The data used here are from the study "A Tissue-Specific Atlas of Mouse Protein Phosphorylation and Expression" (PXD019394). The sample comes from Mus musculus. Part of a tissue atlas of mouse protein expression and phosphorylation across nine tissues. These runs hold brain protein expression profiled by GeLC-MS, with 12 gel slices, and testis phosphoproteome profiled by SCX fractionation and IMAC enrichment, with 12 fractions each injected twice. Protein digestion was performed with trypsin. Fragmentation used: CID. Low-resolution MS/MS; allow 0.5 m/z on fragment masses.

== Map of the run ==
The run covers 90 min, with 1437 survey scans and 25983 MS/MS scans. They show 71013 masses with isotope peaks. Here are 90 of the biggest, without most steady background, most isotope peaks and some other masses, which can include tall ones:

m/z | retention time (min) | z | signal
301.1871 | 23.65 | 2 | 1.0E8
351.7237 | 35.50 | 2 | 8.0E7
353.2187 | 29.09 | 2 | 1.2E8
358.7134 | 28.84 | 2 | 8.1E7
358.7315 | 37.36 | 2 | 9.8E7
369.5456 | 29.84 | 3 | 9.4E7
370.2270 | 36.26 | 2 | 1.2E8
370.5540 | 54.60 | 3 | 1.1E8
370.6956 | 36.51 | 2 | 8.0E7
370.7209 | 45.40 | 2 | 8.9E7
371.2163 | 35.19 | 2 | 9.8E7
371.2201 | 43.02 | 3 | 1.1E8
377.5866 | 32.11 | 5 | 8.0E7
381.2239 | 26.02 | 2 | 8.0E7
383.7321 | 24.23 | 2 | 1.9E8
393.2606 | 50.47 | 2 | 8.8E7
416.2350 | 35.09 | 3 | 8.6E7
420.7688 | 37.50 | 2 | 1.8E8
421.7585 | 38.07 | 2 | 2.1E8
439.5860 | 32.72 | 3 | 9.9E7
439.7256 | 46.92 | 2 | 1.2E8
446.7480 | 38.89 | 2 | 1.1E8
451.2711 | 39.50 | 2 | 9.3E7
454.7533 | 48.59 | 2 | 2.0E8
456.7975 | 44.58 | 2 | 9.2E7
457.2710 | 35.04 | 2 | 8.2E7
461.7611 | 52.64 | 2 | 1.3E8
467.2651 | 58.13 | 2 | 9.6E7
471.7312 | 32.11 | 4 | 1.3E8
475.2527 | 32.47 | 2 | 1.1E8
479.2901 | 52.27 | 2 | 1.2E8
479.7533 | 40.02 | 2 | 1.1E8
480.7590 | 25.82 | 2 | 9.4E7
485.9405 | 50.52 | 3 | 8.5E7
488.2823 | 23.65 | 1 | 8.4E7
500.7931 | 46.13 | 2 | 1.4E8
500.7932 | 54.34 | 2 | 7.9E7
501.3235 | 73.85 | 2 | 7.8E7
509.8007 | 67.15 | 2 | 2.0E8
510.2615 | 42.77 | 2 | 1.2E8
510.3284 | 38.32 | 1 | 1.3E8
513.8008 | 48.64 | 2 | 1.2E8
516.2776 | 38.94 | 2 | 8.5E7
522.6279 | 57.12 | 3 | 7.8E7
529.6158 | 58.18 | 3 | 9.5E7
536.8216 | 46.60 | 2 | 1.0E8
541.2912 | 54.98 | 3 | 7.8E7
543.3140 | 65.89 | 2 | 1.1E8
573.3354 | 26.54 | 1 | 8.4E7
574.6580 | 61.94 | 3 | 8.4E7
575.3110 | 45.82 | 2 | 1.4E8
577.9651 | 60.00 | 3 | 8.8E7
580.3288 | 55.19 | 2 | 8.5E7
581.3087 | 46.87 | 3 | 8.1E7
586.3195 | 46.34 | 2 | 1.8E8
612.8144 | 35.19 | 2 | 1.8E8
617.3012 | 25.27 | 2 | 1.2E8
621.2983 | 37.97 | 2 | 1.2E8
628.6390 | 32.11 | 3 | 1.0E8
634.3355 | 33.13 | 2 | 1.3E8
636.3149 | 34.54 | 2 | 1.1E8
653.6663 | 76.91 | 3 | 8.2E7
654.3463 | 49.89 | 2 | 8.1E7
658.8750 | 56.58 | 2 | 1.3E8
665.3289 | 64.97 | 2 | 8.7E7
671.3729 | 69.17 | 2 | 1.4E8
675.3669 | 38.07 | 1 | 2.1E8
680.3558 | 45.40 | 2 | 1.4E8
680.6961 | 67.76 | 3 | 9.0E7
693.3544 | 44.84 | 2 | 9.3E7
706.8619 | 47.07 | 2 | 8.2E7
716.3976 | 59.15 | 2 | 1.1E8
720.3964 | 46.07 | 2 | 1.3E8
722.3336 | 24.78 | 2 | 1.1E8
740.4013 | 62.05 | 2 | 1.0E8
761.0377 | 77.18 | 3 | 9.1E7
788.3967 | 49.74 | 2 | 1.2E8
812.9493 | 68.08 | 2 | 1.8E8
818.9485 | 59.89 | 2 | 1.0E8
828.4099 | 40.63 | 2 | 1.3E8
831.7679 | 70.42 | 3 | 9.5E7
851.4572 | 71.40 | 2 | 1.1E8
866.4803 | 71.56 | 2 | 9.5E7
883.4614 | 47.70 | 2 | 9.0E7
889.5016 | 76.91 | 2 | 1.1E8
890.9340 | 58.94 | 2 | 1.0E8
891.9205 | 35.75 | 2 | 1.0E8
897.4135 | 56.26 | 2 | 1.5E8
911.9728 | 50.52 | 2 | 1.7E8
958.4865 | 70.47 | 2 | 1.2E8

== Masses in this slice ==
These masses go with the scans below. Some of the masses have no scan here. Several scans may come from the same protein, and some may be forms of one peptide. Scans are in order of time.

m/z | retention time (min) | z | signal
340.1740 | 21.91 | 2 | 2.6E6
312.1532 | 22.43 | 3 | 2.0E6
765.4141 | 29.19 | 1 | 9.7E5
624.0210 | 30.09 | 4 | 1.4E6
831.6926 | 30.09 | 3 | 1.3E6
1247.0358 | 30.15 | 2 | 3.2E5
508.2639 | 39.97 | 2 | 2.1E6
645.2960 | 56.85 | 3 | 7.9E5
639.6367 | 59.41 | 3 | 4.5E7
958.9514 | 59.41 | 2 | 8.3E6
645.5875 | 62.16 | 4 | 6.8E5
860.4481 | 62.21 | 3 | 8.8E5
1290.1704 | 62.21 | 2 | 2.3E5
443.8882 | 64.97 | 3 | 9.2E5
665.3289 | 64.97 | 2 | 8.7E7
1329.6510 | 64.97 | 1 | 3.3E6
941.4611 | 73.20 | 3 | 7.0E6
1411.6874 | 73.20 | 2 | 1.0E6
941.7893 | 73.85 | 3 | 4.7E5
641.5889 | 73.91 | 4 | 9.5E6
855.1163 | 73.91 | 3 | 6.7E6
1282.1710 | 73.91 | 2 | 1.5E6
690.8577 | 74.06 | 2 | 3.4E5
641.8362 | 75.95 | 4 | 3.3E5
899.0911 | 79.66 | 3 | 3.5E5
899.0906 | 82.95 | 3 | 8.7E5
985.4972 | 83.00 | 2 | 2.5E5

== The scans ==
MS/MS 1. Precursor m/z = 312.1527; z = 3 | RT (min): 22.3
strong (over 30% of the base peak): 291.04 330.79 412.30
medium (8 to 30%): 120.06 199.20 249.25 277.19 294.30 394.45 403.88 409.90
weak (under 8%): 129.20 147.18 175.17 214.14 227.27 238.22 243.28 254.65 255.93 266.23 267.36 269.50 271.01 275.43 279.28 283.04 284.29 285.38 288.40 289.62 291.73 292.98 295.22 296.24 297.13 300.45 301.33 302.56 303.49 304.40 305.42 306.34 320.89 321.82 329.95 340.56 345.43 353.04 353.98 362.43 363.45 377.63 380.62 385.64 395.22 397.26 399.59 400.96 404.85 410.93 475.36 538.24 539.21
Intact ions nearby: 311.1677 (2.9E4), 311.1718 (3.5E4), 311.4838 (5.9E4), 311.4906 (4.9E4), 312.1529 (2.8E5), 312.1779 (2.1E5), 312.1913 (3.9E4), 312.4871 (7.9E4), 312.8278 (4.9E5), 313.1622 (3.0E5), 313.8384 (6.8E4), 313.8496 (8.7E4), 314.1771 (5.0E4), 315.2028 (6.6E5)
Assignments:
y6^2: 394.45
y3^2: 199.20
b2-H2O: 277.19
imm F: 120.06
y2: 284.29
b4: 538.24
y3: 397.26
y1: 147.18
Best match: FM(ox)NELHK
Certainty: 30%
Protein: Synaptotagmin-1 (Syt1, P46096), if the peptide is right

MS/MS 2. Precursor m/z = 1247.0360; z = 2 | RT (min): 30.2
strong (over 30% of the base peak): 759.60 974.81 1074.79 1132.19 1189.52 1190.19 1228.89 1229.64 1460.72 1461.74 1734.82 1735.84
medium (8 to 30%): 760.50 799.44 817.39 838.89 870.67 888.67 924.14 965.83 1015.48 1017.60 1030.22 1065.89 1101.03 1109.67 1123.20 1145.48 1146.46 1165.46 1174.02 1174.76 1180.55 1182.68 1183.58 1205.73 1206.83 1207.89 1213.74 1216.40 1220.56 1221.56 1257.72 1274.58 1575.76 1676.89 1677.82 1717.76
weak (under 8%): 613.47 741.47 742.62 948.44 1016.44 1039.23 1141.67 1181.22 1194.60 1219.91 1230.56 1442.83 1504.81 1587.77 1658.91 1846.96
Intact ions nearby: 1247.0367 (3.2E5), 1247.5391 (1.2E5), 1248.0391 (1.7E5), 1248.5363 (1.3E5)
Assignments:
y12: 1460.72
y20^2: 1132.19
y12 iso1: 1461.74
y19^2: 1074.79
b16: 1734.82
y6: 759.60
y21^2: 1189.52
b16 iso1: 1735.84
y17^2: 974.81
y20-H2O^2: 1123.20
b21^2: 1174.02
y14 iso1: 1677.82
y9: 1145.48
y13: 1575.76
y14: 1676.89
b20^2: 1109.67
y7: 888.67
y6 iso1: 760.50
y8: 1017.60
b10-H2O: 1015.48
b8-H2O: 799.44
y16^2: 924.14
y18-H2O^2: 1030.22
b8: 817.39
y9 iso1: 1146.46
y10: 1274.58
y10-NH3: 1257.72
y14^2: 838.89
b16-NH3: 1717.76
y12-H2O: 1442.83
y16: 1846.96
y6-NH3: 742.62
y6-H2O: 741.47
b15-H2O: 1587.77
b10-H2O iso1: 1016.44
y18^2: 1039.23
y14-H2O: 1658.91
Best match: DDDAETGLTDGEEKEEPKEEEK
Certainty: 99%
Protein: Synaptotagmin-1 (Syt1, P46096)

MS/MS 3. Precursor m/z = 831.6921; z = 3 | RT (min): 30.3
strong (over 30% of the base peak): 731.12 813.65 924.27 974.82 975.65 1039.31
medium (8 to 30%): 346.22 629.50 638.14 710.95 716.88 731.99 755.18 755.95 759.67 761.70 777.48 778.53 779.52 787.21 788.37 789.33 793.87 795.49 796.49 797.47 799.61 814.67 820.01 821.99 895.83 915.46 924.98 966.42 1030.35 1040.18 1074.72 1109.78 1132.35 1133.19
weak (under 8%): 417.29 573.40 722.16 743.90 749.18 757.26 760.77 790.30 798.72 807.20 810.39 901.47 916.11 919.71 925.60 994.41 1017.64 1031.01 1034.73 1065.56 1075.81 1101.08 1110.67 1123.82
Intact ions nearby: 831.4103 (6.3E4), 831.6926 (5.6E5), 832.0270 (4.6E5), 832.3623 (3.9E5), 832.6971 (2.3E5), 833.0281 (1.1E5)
Same neutral mass as scan 2, in a different charge state and at about the same time. Shared peaks include that scan's b20^2, y8, y16^2, y17^2, y18^2, y19^2 and y20^2.
Assignments:
y17^2: 974.82
y16^2: 924.27
y18^2: 1039.31
y12^2: 731.12
y19^2: 1074.72
b20^2: 1109.78
y15^2: 895.83
y19^3: 716.88
y20^3: 755.18
a8: 789.33
y20^2: 1132.35
b3: 346.22
y19-H2O^2: 1065.56
y9^2: 573.40
y8: 1017.64
b4: 417.29
Best match: DDDAETGLTDGEEKEEPKEEEK
Certainty: 99%
Protein: Synaptotagmin-1 (Syt1, P46096)

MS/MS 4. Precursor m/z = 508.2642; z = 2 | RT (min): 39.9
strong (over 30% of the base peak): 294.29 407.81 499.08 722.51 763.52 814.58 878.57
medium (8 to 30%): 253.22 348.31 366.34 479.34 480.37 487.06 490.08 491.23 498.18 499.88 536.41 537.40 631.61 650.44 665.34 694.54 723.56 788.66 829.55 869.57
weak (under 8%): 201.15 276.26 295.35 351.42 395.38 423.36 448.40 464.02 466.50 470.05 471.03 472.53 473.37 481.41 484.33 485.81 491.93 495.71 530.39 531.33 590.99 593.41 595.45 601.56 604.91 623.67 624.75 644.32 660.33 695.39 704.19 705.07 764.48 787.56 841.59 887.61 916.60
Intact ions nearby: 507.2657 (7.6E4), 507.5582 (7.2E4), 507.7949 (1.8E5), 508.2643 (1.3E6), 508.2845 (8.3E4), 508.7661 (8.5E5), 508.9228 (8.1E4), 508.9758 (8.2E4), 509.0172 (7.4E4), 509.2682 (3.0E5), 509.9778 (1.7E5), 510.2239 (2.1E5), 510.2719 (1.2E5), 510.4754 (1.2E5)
Assignments:
b6: 722.51
p-H2O^2: 499.08
y6: 763.52
y2: 294.29
y7: 878.57
y5: 650.44
b7: 869.57
b5: 536.41
b2: 253.22
y4: 537.40
b4: 479.34
y3: 480.37
b6 iso1: 723.56
b3-H2O: 348.31
b3: 366.34
y2-H2O: 276.26
y6 iso1: 764.48
Best match: HDIIGE(cam)FK
Certainty: 70%
Protein: Synaptotagmin-1 (Syt1, P46096), if the peptide is right

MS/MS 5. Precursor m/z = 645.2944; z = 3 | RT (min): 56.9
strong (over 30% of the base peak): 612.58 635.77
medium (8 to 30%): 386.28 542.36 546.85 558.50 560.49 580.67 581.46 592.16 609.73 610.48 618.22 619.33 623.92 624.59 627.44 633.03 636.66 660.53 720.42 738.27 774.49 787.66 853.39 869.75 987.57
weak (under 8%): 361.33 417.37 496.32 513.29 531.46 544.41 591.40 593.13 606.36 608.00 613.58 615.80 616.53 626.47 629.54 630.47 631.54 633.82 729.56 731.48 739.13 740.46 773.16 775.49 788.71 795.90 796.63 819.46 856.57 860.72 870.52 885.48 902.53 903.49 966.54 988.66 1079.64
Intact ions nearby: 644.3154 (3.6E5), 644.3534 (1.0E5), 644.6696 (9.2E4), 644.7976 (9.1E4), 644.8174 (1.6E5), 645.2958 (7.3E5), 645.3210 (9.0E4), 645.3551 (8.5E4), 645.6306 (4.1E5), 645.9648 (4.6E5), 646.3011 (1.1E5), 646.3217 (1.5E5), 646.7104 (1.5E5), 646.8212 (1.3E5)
Assignments:
y15^3: 612.58
b10^2: 558.50
y14^2: 869.75
y5: 720.42
b14^2: 787.66
b5: 560.49
b5-H2O: 542.36
y12^2: 738.27
b7: 774.49
y2: 361.33
y6: 819.46
b11^2: 608.00
b7 iso1: 775.49
Best match: VPM(ox)N(deam)TVDFGHVTEEWR
Certainty: 95%
Protein: Synaptotagmin-1 (Syt1, P46096)

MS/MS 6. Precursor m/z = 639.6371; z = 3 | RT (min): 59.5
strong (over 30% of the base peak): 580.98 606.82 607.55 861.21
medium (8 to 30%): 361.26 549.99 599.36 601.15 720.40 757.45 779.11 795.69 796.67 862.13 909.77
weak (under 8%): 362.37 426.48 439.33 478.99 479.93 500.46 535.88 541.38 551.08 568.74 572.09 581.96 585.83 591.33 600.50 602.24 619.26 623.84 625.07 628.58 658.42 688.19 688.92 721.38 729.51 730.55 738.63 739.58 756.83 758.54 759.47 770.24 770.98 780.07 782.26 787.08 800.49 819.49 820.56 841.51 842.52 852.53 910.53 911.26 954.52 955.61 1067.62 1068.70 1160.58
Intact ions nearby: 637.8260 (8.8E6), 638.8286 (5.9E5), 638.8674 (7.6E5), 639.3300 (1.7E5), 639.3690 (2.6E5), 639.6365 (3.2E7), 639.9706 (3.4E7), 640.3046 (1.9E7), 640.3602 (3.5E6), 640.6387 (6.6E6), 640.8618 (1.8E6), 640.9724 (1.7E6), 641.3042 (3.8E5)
Against scan 5, this peptide measures about 16.97 Da lighter. Shared peaks include scan 5's y2, y5, y6 and y12^2. Shifted by that mass, divided by the ion's charge: that scan's b7 to 757.45, b10^2 to 549.99, b11^2 to 599.36, b14^2 to 779.11, y14^2 to 861.21.
Assignments:
y15^3: 606.82
y9^2: 580.98
y14^2: 861.21
b10^2: 549.99
b14^2: 779.11
y5: 720.40
y13^2: 795.69
b7: 757.45
y15^2: 909.77
y2: 361.26
b11^2: 599.36
y12^2: 738.63
y7^2: 478.99
y6: 819.49
y5 iso1: 721.38
y4: 619.26
b7 iso1: 758.54
y6 iso1: 820.56
y9: 1160.58
Best match: VPMNTVDFGHVTEEWR
Certainty: 99%
Protein: Synaptotagmin-1 (Syt1, P46096)

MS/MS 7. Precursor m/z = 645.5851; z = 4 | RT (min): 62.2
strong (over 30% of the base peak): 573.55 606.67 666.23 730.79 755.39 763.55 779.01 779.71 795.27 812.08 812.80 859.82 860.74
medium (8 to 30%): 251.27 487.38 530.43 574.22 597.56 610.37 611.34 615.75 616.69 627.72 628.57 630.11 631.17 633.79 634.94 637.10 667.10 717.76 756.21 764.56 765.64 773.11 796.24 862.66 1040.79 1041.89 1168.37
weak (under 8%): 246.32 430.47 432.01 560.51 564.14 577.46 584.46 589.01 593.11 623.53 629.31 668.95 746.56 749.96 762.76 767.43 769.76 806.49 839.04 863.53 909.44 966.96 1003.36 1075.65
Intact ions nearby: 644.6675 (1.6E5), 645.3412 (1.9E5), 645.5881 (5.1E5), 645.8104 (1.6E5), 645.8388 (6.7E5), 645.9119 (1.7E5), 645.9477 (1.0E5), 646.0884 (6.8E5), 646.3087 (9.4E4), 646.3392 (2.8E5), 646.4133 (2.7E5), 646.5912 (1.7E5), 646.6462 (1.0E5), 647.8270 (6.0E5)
Assignments:
b14^2: 859.82
b20^3: 779.01
b21^3: 812.08
y7: 763.55
b12^2: 730.79
b15^3: 606.67
y14^2 or b13^2: 795.27
b19^3: 755.39
b14^3: 573.55
y7 iso1: 764.56
y8: 862.66
y16^3: 610.37
b13^3: 530.43
y8 iso1: 863.53
y4: 430.47
y5: 577.46
y2: 246.32
y8^2: 432.01
Best match: RPIAQWHTLQVEEEVDAM(ox)LAVK
Certainty: 99%
Protein: Synaptotagmin-1 (Syt1, P46096)

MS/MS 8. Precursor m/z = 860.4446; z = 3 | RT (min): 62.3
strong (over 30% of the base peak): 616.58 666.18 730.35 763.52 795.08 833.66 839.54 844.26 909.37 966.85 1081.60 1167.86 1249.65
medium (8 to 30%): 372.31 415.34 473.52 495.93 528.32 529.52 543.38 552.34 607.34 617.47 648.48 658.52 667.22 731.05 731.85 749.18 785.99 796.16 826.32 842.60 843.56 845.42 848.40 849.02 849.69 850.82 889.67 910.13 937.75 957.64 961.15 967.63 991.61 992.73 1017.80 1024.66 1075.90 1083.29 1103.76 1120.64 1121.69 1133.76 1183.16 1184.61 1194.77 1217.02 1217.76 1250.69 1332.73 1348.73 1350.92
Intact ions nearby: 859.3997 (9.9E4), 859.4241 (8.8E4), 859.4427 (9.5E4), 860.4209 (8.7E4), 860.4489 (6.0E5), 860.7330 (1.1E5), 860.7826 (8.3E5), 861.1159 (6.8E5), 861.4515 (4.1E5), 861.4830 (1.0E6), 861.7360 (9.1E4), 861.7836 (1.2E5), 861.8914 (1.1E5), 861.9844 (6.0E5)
Assignments:
b11^2: 666.18
b13^2: 795.08
b10^2: 616.58
y11: 1249.65
b20^2: 1167.86
b15^2: 909.37
y7: 763.52
b12^2: 730.35
b16^2: 966.85
b8^2: 495.93
b9^2: 552.34
y11 iso1: 1250.69
y9: 991.61
y10: 1120.64
b9: 1103.76
y6: 648.48
b21^2: 1217.02
y9 iso1: 992.73
y12: 1348.73
b16-H2O^2: 957.64
b7: 889.67
b18^2: 1075.90
y10 iso1: 1121.69
Best match: RPIAQWHTLQVEEEVDAM(ox)LAVK
Certainty: 99%
Protein: Synaptotagmin-1 (Syt1, P46096)

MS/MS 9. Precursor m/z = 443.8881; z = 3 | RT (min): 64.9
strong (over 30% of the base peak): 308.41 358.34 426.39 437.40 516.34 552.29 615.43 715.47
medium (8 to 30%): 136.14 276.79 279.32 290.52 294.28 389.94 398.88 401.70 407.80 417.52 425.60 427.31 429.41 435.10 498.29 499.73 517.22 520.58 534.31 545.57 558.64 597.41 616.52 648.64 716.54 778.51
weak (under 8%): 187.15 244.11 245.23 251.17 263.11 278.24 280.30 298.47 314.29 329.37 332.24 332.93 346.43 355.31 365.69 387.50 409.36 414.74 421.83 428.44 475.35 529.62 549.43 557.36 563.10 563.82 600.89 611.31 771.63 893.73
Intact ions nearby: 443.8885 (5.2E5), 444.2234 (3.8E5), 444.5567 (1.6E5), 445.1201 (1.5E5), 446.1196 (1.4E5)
Assignments:
b6: 615.43
y5^2: 358.34
y5: 715.47
y4: 552.29
b5: 516.34
b6^2: 308.41
y3: 437.40
y9^2: 558.64
b7^2: 389.94
b5 iso1: 517.22
y6^2: 407.80
b6-H2O: 597.41
y5 iso1: 716.54
y4^2: 276.79
imm Y: 136.14
b7: 778.51
y4-H2O: 534.31
y6-H2O^2: 398.88
b6 iso1: 616.52
a2: 187.15
b3: 314.29
Best match: TLVMAVYDFDR
Certainty: 99%
Protein: Synaptotagmin-1 (Syt1, P46096)

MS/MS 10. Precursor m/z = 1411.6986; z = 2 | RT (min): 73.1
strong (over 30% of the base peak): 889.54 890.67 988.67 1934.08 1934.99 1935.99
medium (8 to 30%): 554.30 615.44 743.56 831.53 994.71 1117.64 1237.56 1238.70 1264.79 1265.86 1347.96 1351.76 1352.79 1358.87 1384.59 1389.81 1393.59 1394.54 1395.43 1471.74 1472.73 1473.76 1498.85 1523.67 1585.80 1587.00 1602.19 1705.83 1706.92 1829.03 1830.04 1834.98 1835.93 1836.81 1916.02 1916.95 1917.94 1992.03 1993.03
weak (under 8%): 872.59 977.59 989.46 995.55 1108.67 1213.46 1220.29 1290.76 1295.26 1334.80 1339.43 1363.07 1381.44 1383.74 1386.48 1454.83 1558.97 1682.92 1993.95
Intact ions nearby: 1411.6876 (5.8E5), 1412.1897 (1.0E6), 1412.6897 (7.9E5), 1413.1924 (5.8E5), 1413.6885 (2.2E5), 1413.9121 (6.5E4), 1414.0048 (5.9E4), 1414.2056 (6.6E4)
Assignments:
b16: 1934.08
y7: 889.54
b16 iso1: 1934.99
y7 iso1: 890.67
y8: 988.67
y13: 1585.80
b16-NH3: 1916.95
y15 iso1: 1830.04
y11: 1351.76
y15: 1829.03
y22^2: 1347.96
b16-NH3 iso1: 1917.94
b15: 1834.98
b12: 1471.74
y9: 1117.64
y10: 1264.79
b12 iso1: 1472.73
y10 iso1: 1265.86
b16-H2O: 1916.02
b15 iso1: 1835.93
b8: 994.71
b10: 1237.56
y16: 1992.03
y12: 1498.85
b14: 1705.83
b10 iso1: 1238.70
b7: 831.53
b5-NH3: 554.30
b8-NH3: 977.59
y7-NH3: 872.59
b9: 1108.67
b13: 1558.97
b8 iso1: 995.55
b12-NH3: 1454.83
y21^2: 1290.76
y11-NH3: 1334.80
Best match: KNTLNPYYNESFSFEVPFEQIQK
Certainty: 90%
Protein: Synaptotagmin-1 (Syt1, P46096)

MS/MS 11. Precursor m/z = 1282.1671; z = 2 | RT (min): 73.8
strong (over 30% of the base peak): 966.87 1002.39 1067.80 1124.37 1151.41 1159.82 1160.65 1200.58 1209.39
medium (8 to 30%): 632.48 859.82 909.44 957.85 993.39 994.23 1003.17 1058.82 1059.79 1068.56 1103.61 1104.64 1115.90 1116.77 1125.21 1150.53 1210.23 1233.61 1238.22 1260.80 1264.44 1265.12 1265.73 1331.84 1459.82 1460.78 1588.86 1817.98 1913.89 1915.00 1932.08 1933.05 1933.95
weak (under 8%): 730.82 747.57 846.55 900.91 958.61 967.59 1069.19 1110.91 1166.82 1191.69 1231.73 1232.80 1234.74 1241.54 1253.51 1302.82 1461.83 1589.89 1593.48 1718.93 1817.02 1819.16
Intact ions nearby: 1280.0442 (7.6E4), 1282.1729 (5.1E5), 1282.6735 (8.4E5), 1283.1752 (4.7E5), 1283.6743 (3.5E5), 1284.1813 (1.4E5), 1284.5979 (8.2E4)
Relative to scan 8, this peptide measures about 15.99 Da lighter. The peaks in common include scan 8's b9 and b16^2. Moved by the same mass, divided by the ion's charge: that scan's b18^2 to 1067.80, b20^2 to 1159.82, b21^2 to 1209.39, y6 to 632.48, y7 to 747.57.
Assignments:
b20^2: 1159.82
b21^2: 1209.39
b19^2: 1124.37
b17^2: 1002.39
b18^2: 1067.80
b16^2: 966.87
b16: 1932.08
b16 iso1: 1933.05
y6: 632.48
y10: 1104.64
y13: 1460.78
b16-NH3: 1915.00
b9: 1103.61
b12: 1459.82
b13: 1588.86
y11: 1233.61
b16-H2O: 1913.89
b10: 1231.73
b15: 1817.02
b13 iso1: 1589.89
y13^2: 730.82
y13 iso1: 1461.83
a11: 1302.82
b10 iso1: 1232.80
y8: 846.55
y11 iso1: 1234.74
y7: 747.57
Best match: RPIAQWHTLQVEEEVDAMLAVK
Certainty: 99%
Protein: Synaptotagmin-1 (Syt1, P46096)

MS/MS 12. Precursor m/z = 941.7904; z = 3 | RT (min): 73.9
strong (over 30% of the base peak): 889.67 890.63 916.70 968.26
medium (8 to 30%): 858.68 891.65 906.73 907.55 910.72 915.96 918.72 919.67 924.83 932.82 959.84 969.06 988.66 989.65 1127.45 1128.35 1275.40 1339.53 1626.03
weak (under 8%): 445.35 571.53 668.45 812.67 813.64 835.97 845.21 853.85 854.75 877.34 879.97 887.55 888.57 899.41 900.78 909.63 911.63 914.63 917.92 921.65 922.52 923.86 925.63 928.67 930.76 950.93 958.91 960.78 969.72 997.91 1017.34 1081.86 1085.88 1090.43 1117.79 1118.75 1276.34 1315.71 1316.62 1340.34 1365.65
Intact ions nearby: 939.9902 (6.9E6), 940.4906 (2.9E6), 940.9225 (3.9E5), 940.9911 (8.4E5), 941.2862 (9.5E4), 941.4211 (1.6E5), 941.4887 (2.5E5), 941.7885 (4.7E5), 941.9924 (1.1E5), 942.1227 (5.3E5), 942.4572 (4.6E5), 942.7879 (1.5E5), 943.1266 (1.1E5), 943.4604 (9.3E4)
Assignments:
y7: 889.67
b16^2: 968.26
y7 iso1: 890.63
b15^2: 918.72
y15-H2O^2 or y15-NH3^2: 906.73
y18^2: 1127.45
y8: 988.66
b21^2: 1275.40
b14^2: 853.85
b6: 668.45
y7^2: 445.35
Best match: KNTLNPYYN(deam)ESFSFEVPFEQIQK
Certainty: 50%
Other candidates: KN(deam)TLNPYYNESFSFEVPFEQIQK (prob. 5%); KNTLN(deam)PYYNESFSFEVPFEQIQK (prob. 5%)
The site of the modification is ambiguous.
Protein: Synaptotagmin-1 (Syt1, P46096), if the peptide is right

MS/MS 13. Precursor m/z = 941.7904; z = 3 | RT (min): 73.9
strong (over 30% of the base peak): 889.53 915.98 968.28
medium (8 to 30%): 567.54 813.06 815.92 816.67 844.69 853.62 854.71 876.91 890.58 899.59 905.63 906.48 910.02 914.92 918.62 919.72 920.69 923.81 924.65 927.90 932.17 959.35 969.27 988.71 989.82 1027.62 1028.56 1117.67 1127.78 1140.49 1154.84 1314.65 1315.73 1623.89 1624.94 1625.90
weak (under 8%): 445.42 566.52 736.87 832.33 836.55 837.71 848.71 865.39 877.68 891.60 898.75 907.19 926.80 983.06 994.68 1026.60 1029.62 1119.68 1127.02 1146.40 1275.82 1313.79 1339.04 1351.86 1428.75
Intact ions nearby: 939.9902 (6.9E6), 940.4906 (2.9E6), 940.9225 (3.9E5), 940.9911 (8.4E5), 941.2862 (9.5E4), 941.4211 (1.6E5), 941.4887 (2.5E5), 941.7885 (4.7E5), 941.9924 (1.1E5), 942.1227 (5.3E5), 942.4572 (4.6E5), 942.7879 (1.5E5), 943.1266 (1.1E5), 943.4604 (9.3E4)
Assignments:
y7: 889.53
b16^2: 968.28
y7 iso1: 890.58
y15^2: 914.92
b15^2: 918.62
y8: 988.71
y9: 1117.67
b19^2: 1154.84
y7^2: 445.42
y11: 1351.86
b12^2: 736.87
y18^2: 1127.02
b7: 832.33
Best match: KN(deam)TLNPYYNESFSFEVPFEQIQK
Certainty: 35%
Other candidates: KNTLN(deam)PYYNESFSFEVPFEQIQK (prob. 25%); KNTLNPYYN(deam)ESFSFEVPFEQIQK (prob. 20%)
The site of the modification is ambiguous.
Protein: Synaptotagmin-1 (Syt1, P46096), if the peptide is right

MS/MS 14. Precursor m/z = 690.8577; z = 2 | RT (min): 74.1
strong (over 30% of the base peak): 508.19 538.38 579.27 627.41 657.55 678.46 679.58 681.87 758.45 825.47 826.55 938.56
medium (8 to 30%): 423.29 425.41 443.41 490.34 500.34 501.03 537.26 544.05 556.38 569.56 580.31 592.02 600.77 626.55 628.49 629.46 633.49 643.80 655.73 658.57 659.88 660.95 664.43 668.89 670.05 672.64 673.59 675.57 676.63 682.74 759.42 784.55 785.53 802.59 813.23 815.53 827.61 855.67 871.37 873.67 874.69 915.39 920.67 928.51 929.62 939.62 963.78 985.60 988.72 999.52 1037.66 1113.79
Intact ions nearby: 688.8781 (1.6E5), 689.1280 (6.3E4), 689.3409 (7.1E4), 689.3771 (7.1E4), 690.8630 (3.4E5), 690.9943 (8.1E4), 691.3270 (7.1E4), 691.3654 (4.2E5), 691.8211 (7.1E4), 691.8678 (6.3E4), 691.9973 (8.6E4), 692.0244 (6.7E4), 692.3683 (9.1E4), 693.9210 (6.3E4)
Assignments:
y7: 825.47
y8: 938.56
y4: 508.19
y5: 579.27
y6: 678.46
b5-H2O: 538.38
y7 iso1: 826.55
p-H2O^2: 681.87
y8 iso1: 939.62
b4-H2O: 425.41
b8: 873.67
b5: 556.38
b4: 443.41
b7: 802.59
y9: 1037.66
b8-H2O: 855.67
b7-H2O: 784.55
y11^2: 626.55
b8 iso1: 874.69
b9: 988.72
y5 iso1: 580.31
Best match: ETLVIFVADMSR
Certainty: 99%
Protein: Cytoplasmic dynein 1 light intermediate chain 2 (Dync1li2, Q6PDL0)

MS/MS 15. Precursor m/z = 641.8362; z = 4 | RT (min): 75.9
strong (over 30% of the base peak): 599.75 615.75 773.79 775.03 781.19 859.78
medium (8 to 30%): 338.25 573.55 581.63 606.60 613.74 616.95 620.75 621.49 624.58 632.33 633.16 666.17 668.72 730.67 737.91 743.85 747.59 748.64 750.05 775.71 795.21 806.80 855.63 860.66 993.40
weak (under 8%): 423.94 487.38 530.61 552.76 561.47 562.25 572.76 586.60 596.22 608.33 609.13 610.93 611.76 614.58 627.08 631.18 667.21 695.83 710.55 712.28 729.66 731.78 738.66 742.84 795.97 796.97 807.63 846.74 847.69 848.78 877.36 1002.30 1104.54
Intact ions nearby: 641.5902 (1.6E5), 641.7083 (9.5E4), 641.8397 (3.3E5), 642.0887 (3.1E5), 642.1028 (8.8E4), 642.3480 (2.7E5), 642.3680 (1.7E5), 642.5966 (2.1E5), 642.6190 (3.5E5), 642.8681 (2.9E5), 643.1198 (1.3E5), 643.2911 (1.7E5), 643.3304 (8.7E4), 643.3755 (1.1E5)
Relative to scan 11, the neutral mass is about 1.00 Da heavier. Recurring here: that scan's y6, y7 and y10.
Assignments:
b14^2: 859.78
b20^3: 773.79
y7: 747.59
b21^3: 806.80
b13^2: 795.21
b17^3: 668.72
y7 iso1: 748.64
y6: 632.33
y5: 561.47
y10: 1104.54
Best match: RPIAQWHTLQ(deam)VEEEVDAMLAVK
Certainty: 60%
Other candidates: RPIAQ(deam)WHTLQVEEEVDAMLAVK (prob. 20%); R(cit)PIAQWHTLQVEEEVDAMLAVK (prob. 5%)
The site of the modification is ambiguous.
Protein: Synaptotagmin-1 (Syt1, P46096)

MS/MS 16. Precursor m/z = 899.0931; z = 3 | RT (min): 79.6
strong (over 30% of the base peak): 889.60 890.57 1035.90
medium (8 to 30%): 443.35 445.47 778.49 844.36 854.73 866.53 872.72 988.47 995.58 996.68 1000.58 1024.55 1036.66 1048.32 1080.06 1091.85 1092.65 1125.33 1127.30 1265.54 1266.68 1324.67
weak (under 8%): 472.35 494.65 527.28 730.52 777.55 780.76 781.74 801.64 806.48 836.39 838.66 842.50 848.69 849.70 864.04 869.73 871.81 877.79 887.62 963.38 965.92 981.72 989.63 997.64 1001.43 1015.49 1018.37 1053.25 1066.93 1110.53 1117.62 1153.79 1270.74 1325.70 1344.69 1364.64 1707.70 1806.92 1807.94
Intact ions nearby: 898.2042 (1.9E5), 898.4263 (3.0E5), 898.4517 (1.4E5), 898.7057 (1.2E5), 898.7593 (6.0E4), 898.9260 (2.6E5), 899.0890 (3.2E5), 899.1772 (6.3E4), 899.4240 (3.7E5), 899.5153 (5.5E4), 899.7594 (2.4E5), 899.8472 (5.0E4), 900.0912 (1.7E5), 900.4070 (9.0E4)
Compared with scan 10, this peptide measures about 127.13 Da lighter. The peaks in common include that scan's y7 and y9. Moved by the same mass: scan 10's b9 to 981.72 (b8 here), b10 to 1110.53 (b9 here), b12 to 1344.69 (b11 here), b15 to 1707.70 (b14 here), b16 to 1806.92 (b15 here).
Assignments:
y7: 889.60
y7 iso1: 890.57
y18^2: 1127.30
b9-H2O: 1092.65
y7^2: 445.47
b14^2: 854.73
b7: 866.53
b4: 443.35
b15: 1806.92
y9: 1117.62
b8: 981.72
b9: 1110.53
b11: 1344.69
b15 iso1: 1807.94
b14: 1707.70
Best match: NTLNPYYN(deam)ESFSFEVPFEQIQK
Certainty: 80%
Protein: Synaptotagmin-1 (Syt1, P46096), if the peptide is right

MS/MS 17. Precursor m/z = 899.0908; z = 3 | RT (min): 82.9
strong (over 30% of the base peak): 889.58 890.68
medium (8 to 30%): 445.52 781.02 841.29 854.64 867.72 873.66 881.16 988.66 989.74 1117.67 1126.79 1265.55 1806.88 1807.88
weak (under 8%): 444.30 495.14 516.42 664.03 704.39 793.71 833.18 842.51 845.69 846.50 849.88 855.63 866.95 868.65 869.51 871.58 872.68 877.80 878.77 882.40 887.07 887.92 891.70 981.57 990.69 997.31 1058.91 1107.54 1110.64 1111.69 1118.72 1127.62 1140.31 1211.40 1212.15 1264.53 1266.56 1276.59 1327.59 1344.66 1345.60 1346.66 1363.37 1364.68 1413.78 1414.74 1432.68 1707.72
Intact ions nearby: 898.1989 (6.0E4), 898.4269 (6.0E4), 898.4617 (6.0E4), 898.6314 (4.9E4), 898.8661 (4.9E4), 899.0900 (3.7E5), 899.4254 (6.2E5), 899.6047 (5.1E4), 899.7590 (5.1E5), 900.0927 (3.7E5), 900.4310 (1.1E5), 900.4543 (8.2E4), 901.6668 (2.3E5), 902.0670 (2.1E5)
Against scan 10, the neutral mass is about 127.13 Da lighter. The peaks in common include that scan's y7, y8 and y9. Shifted by that mass: scan 10's b7 to 704.39 (b6 here), b9 to 981.57 (b8 here), b10 to 1110.64 (b9 here), b12 to 1344.66 (b11 here), b15 to 1707.72 (b14 here).
Assignments:
y7: 889.58
y7 iso1: 890.68
y7^2: 445.52
y8: 988.66
b14^2: 854.64
b13-H2O^2: 781.02
y9: 1117.67
y18^2: 1126.79
y8 iso1: 989.74
b15: 1806.88
b4: 444.30
b11: 1344.66
b8: 981.57
b9: 1110.64
y13^2: 793.71
y7-H2O: 871.58
b11-NH3: 1327.59
b11 iso1: 1345.60
b6: 704.39
b12-H2O: 1413.78
b14: 1707.72
y9 iso1: 1118.72
y4: 516.42
b11-H2O^2: 664.03
Best match: NTLN(deam)PYYNESFSFEVPFEQIQK
Certainty: 50%
Other candidates: N(deam)TLNPYYNESFSFEVPFEQIQK (prob. 40%)
The site of the modification is ambiguous.
Protein: Synaptotagmin-1 (Syt1, P46096)

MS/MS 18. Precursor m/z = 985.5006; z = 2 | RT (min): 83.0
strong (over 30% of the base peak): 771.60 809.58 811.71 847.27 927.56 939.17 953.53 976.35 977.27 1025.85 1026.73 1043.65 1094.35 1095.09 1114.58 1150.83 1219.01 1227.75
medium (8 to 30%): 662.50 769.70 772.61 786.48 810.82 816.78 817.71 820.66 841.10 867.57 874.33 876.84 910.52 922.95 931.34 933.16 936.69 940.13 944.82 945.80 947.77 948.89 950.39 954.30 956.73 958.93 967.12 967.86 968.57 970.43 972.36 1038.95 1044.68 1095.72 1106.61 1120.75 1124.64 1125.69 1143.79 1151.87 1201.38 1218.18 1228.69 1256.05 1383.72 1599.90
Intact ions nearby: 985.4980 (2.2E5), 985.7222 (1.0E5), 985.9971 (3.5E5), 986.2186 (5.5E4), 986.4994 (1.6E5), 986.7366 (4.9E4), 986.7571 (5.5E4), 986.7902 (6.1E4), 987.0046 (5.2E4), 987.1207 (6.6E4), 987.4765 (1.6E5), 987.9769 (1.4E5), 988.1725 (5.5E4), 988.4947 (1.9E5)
Assignments:
p-H2O^2: 976.35
y9: 1043.65
y10: 1114.58
y7: 809.58
b10: 927.56
y11: 1227.75
y8: 956.73
y6: 662.50
y13: 1383.72
y9 iso1: 1044.68
y11 iso1: 1228.69
b10-NH3: 910.52
y15: 1599.90
Best match: NNAASEGVLASFFN(deam)SLLSK
Certainty: 75%
Protein: Cytoplasmic dynein 1 light intermediate chain 2 (Dync1li2, Q6PDL0), if the peptide is right

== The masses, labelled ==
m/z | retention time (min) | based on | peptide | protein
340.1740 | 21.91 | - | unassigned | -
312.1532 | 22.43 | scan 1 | FM(ox)NELHK (only a guess) | Syt1, if the peptide is right
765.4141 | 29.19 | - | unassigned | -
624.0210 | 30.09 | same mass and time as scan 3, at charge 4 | DDDAETGLTDGEEKEEPKEEEK | Syt1
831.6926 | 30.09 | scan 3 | DDDAETGLTDGEEKEEPKEEEK | Syt1
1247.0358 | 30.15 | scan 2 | DDDAETGLTDGEEKEEPKEEEK | Syt1
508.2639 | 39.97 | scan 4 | HDIIGE(cam)FK (uncertain) | Syt1, if the peptide is right
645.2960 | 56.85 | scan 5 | VPM(ox)N(deam)TVDFGHVTEEWR | Syt1
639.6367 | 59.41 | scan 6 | VPMNTVDFGHVTEEWR | Syt1
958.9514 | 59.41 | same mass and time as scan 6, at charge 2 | VPMNTVDFGHVTEEWR | Syt1
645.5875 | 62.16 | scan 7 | RPIAQWHTLQVEEEVDAM(ox)LAVK | Syt1
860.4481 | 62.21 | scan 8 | RPIAQWHTLQVEEEVDAM(ox)LAVK | Syt1
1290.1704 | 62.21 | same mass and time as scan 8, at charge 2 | RPIAQWHTLQVEEEVDAM(ox)LAVK | Syt1
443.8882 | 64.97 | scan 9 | TLVMAVYDFDR | Syt1
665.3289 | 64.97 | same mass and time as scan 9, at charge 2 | TLVMAVYDFDR | Syt1
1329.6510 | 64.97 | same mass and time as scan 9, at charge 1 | TLVMAVYDFDR | Syt1
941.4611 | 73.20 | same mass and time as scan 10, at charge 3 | KNTLNPYYNESFSFEVPFEQIQK | Syt1
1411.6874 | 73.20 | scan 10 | KNTLNPYYNESFSFEVPFEQIQK | Syt1
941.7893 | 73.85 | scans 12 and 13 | KNTLNPYYN(deam)ESFSFEVPFEQIQK (uncertain) | Syt1, if the peptide is right
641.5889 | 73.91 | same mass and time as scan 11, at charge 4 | RPIAQWHTLQVEEEVDAMLAVK | Syt1
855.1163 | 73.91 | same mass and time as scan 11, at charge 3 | RPIAQWHTLQVEEEVDAMLAVK | Syt1
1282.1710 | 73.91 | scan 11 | RPIAQWHTLQVEEEVDAMLAVK | Syt1
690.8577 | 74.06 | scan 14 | ETLVIFVADMSR | Dync1li2
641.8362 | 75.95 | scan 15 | RPIAQWHTLQ(deam)VEEEVDAMLAVK (site uncertain) | Syt1
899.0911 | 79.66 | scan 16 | NTLNPYYN(deam)ESFSFEVPFEQIQK (uncertain) | Syt1, if the peptide is right
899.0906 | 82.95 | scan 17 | NTLN(deam)PYYNESFSFEVPFEQIQK (site uncertain) | Syt1
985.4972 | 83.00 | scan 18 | NNAASEGVLASFFN(deam)SLLSK (uncertain) | Dync1li2, if the peptide is right

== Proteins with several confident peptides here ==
- Scans 2, 3, 5, 6, 7, 8, 9, 10, 11, 15 and 17: 6 peptides of Synaptotagmin-1 (Syt1, P46096). These scans cover residues 120-141, 223-233, 245-260, 332-354 and 399-420 of its 421 residues. Scans 1, 4, 12, 13 and 16 may belong here too.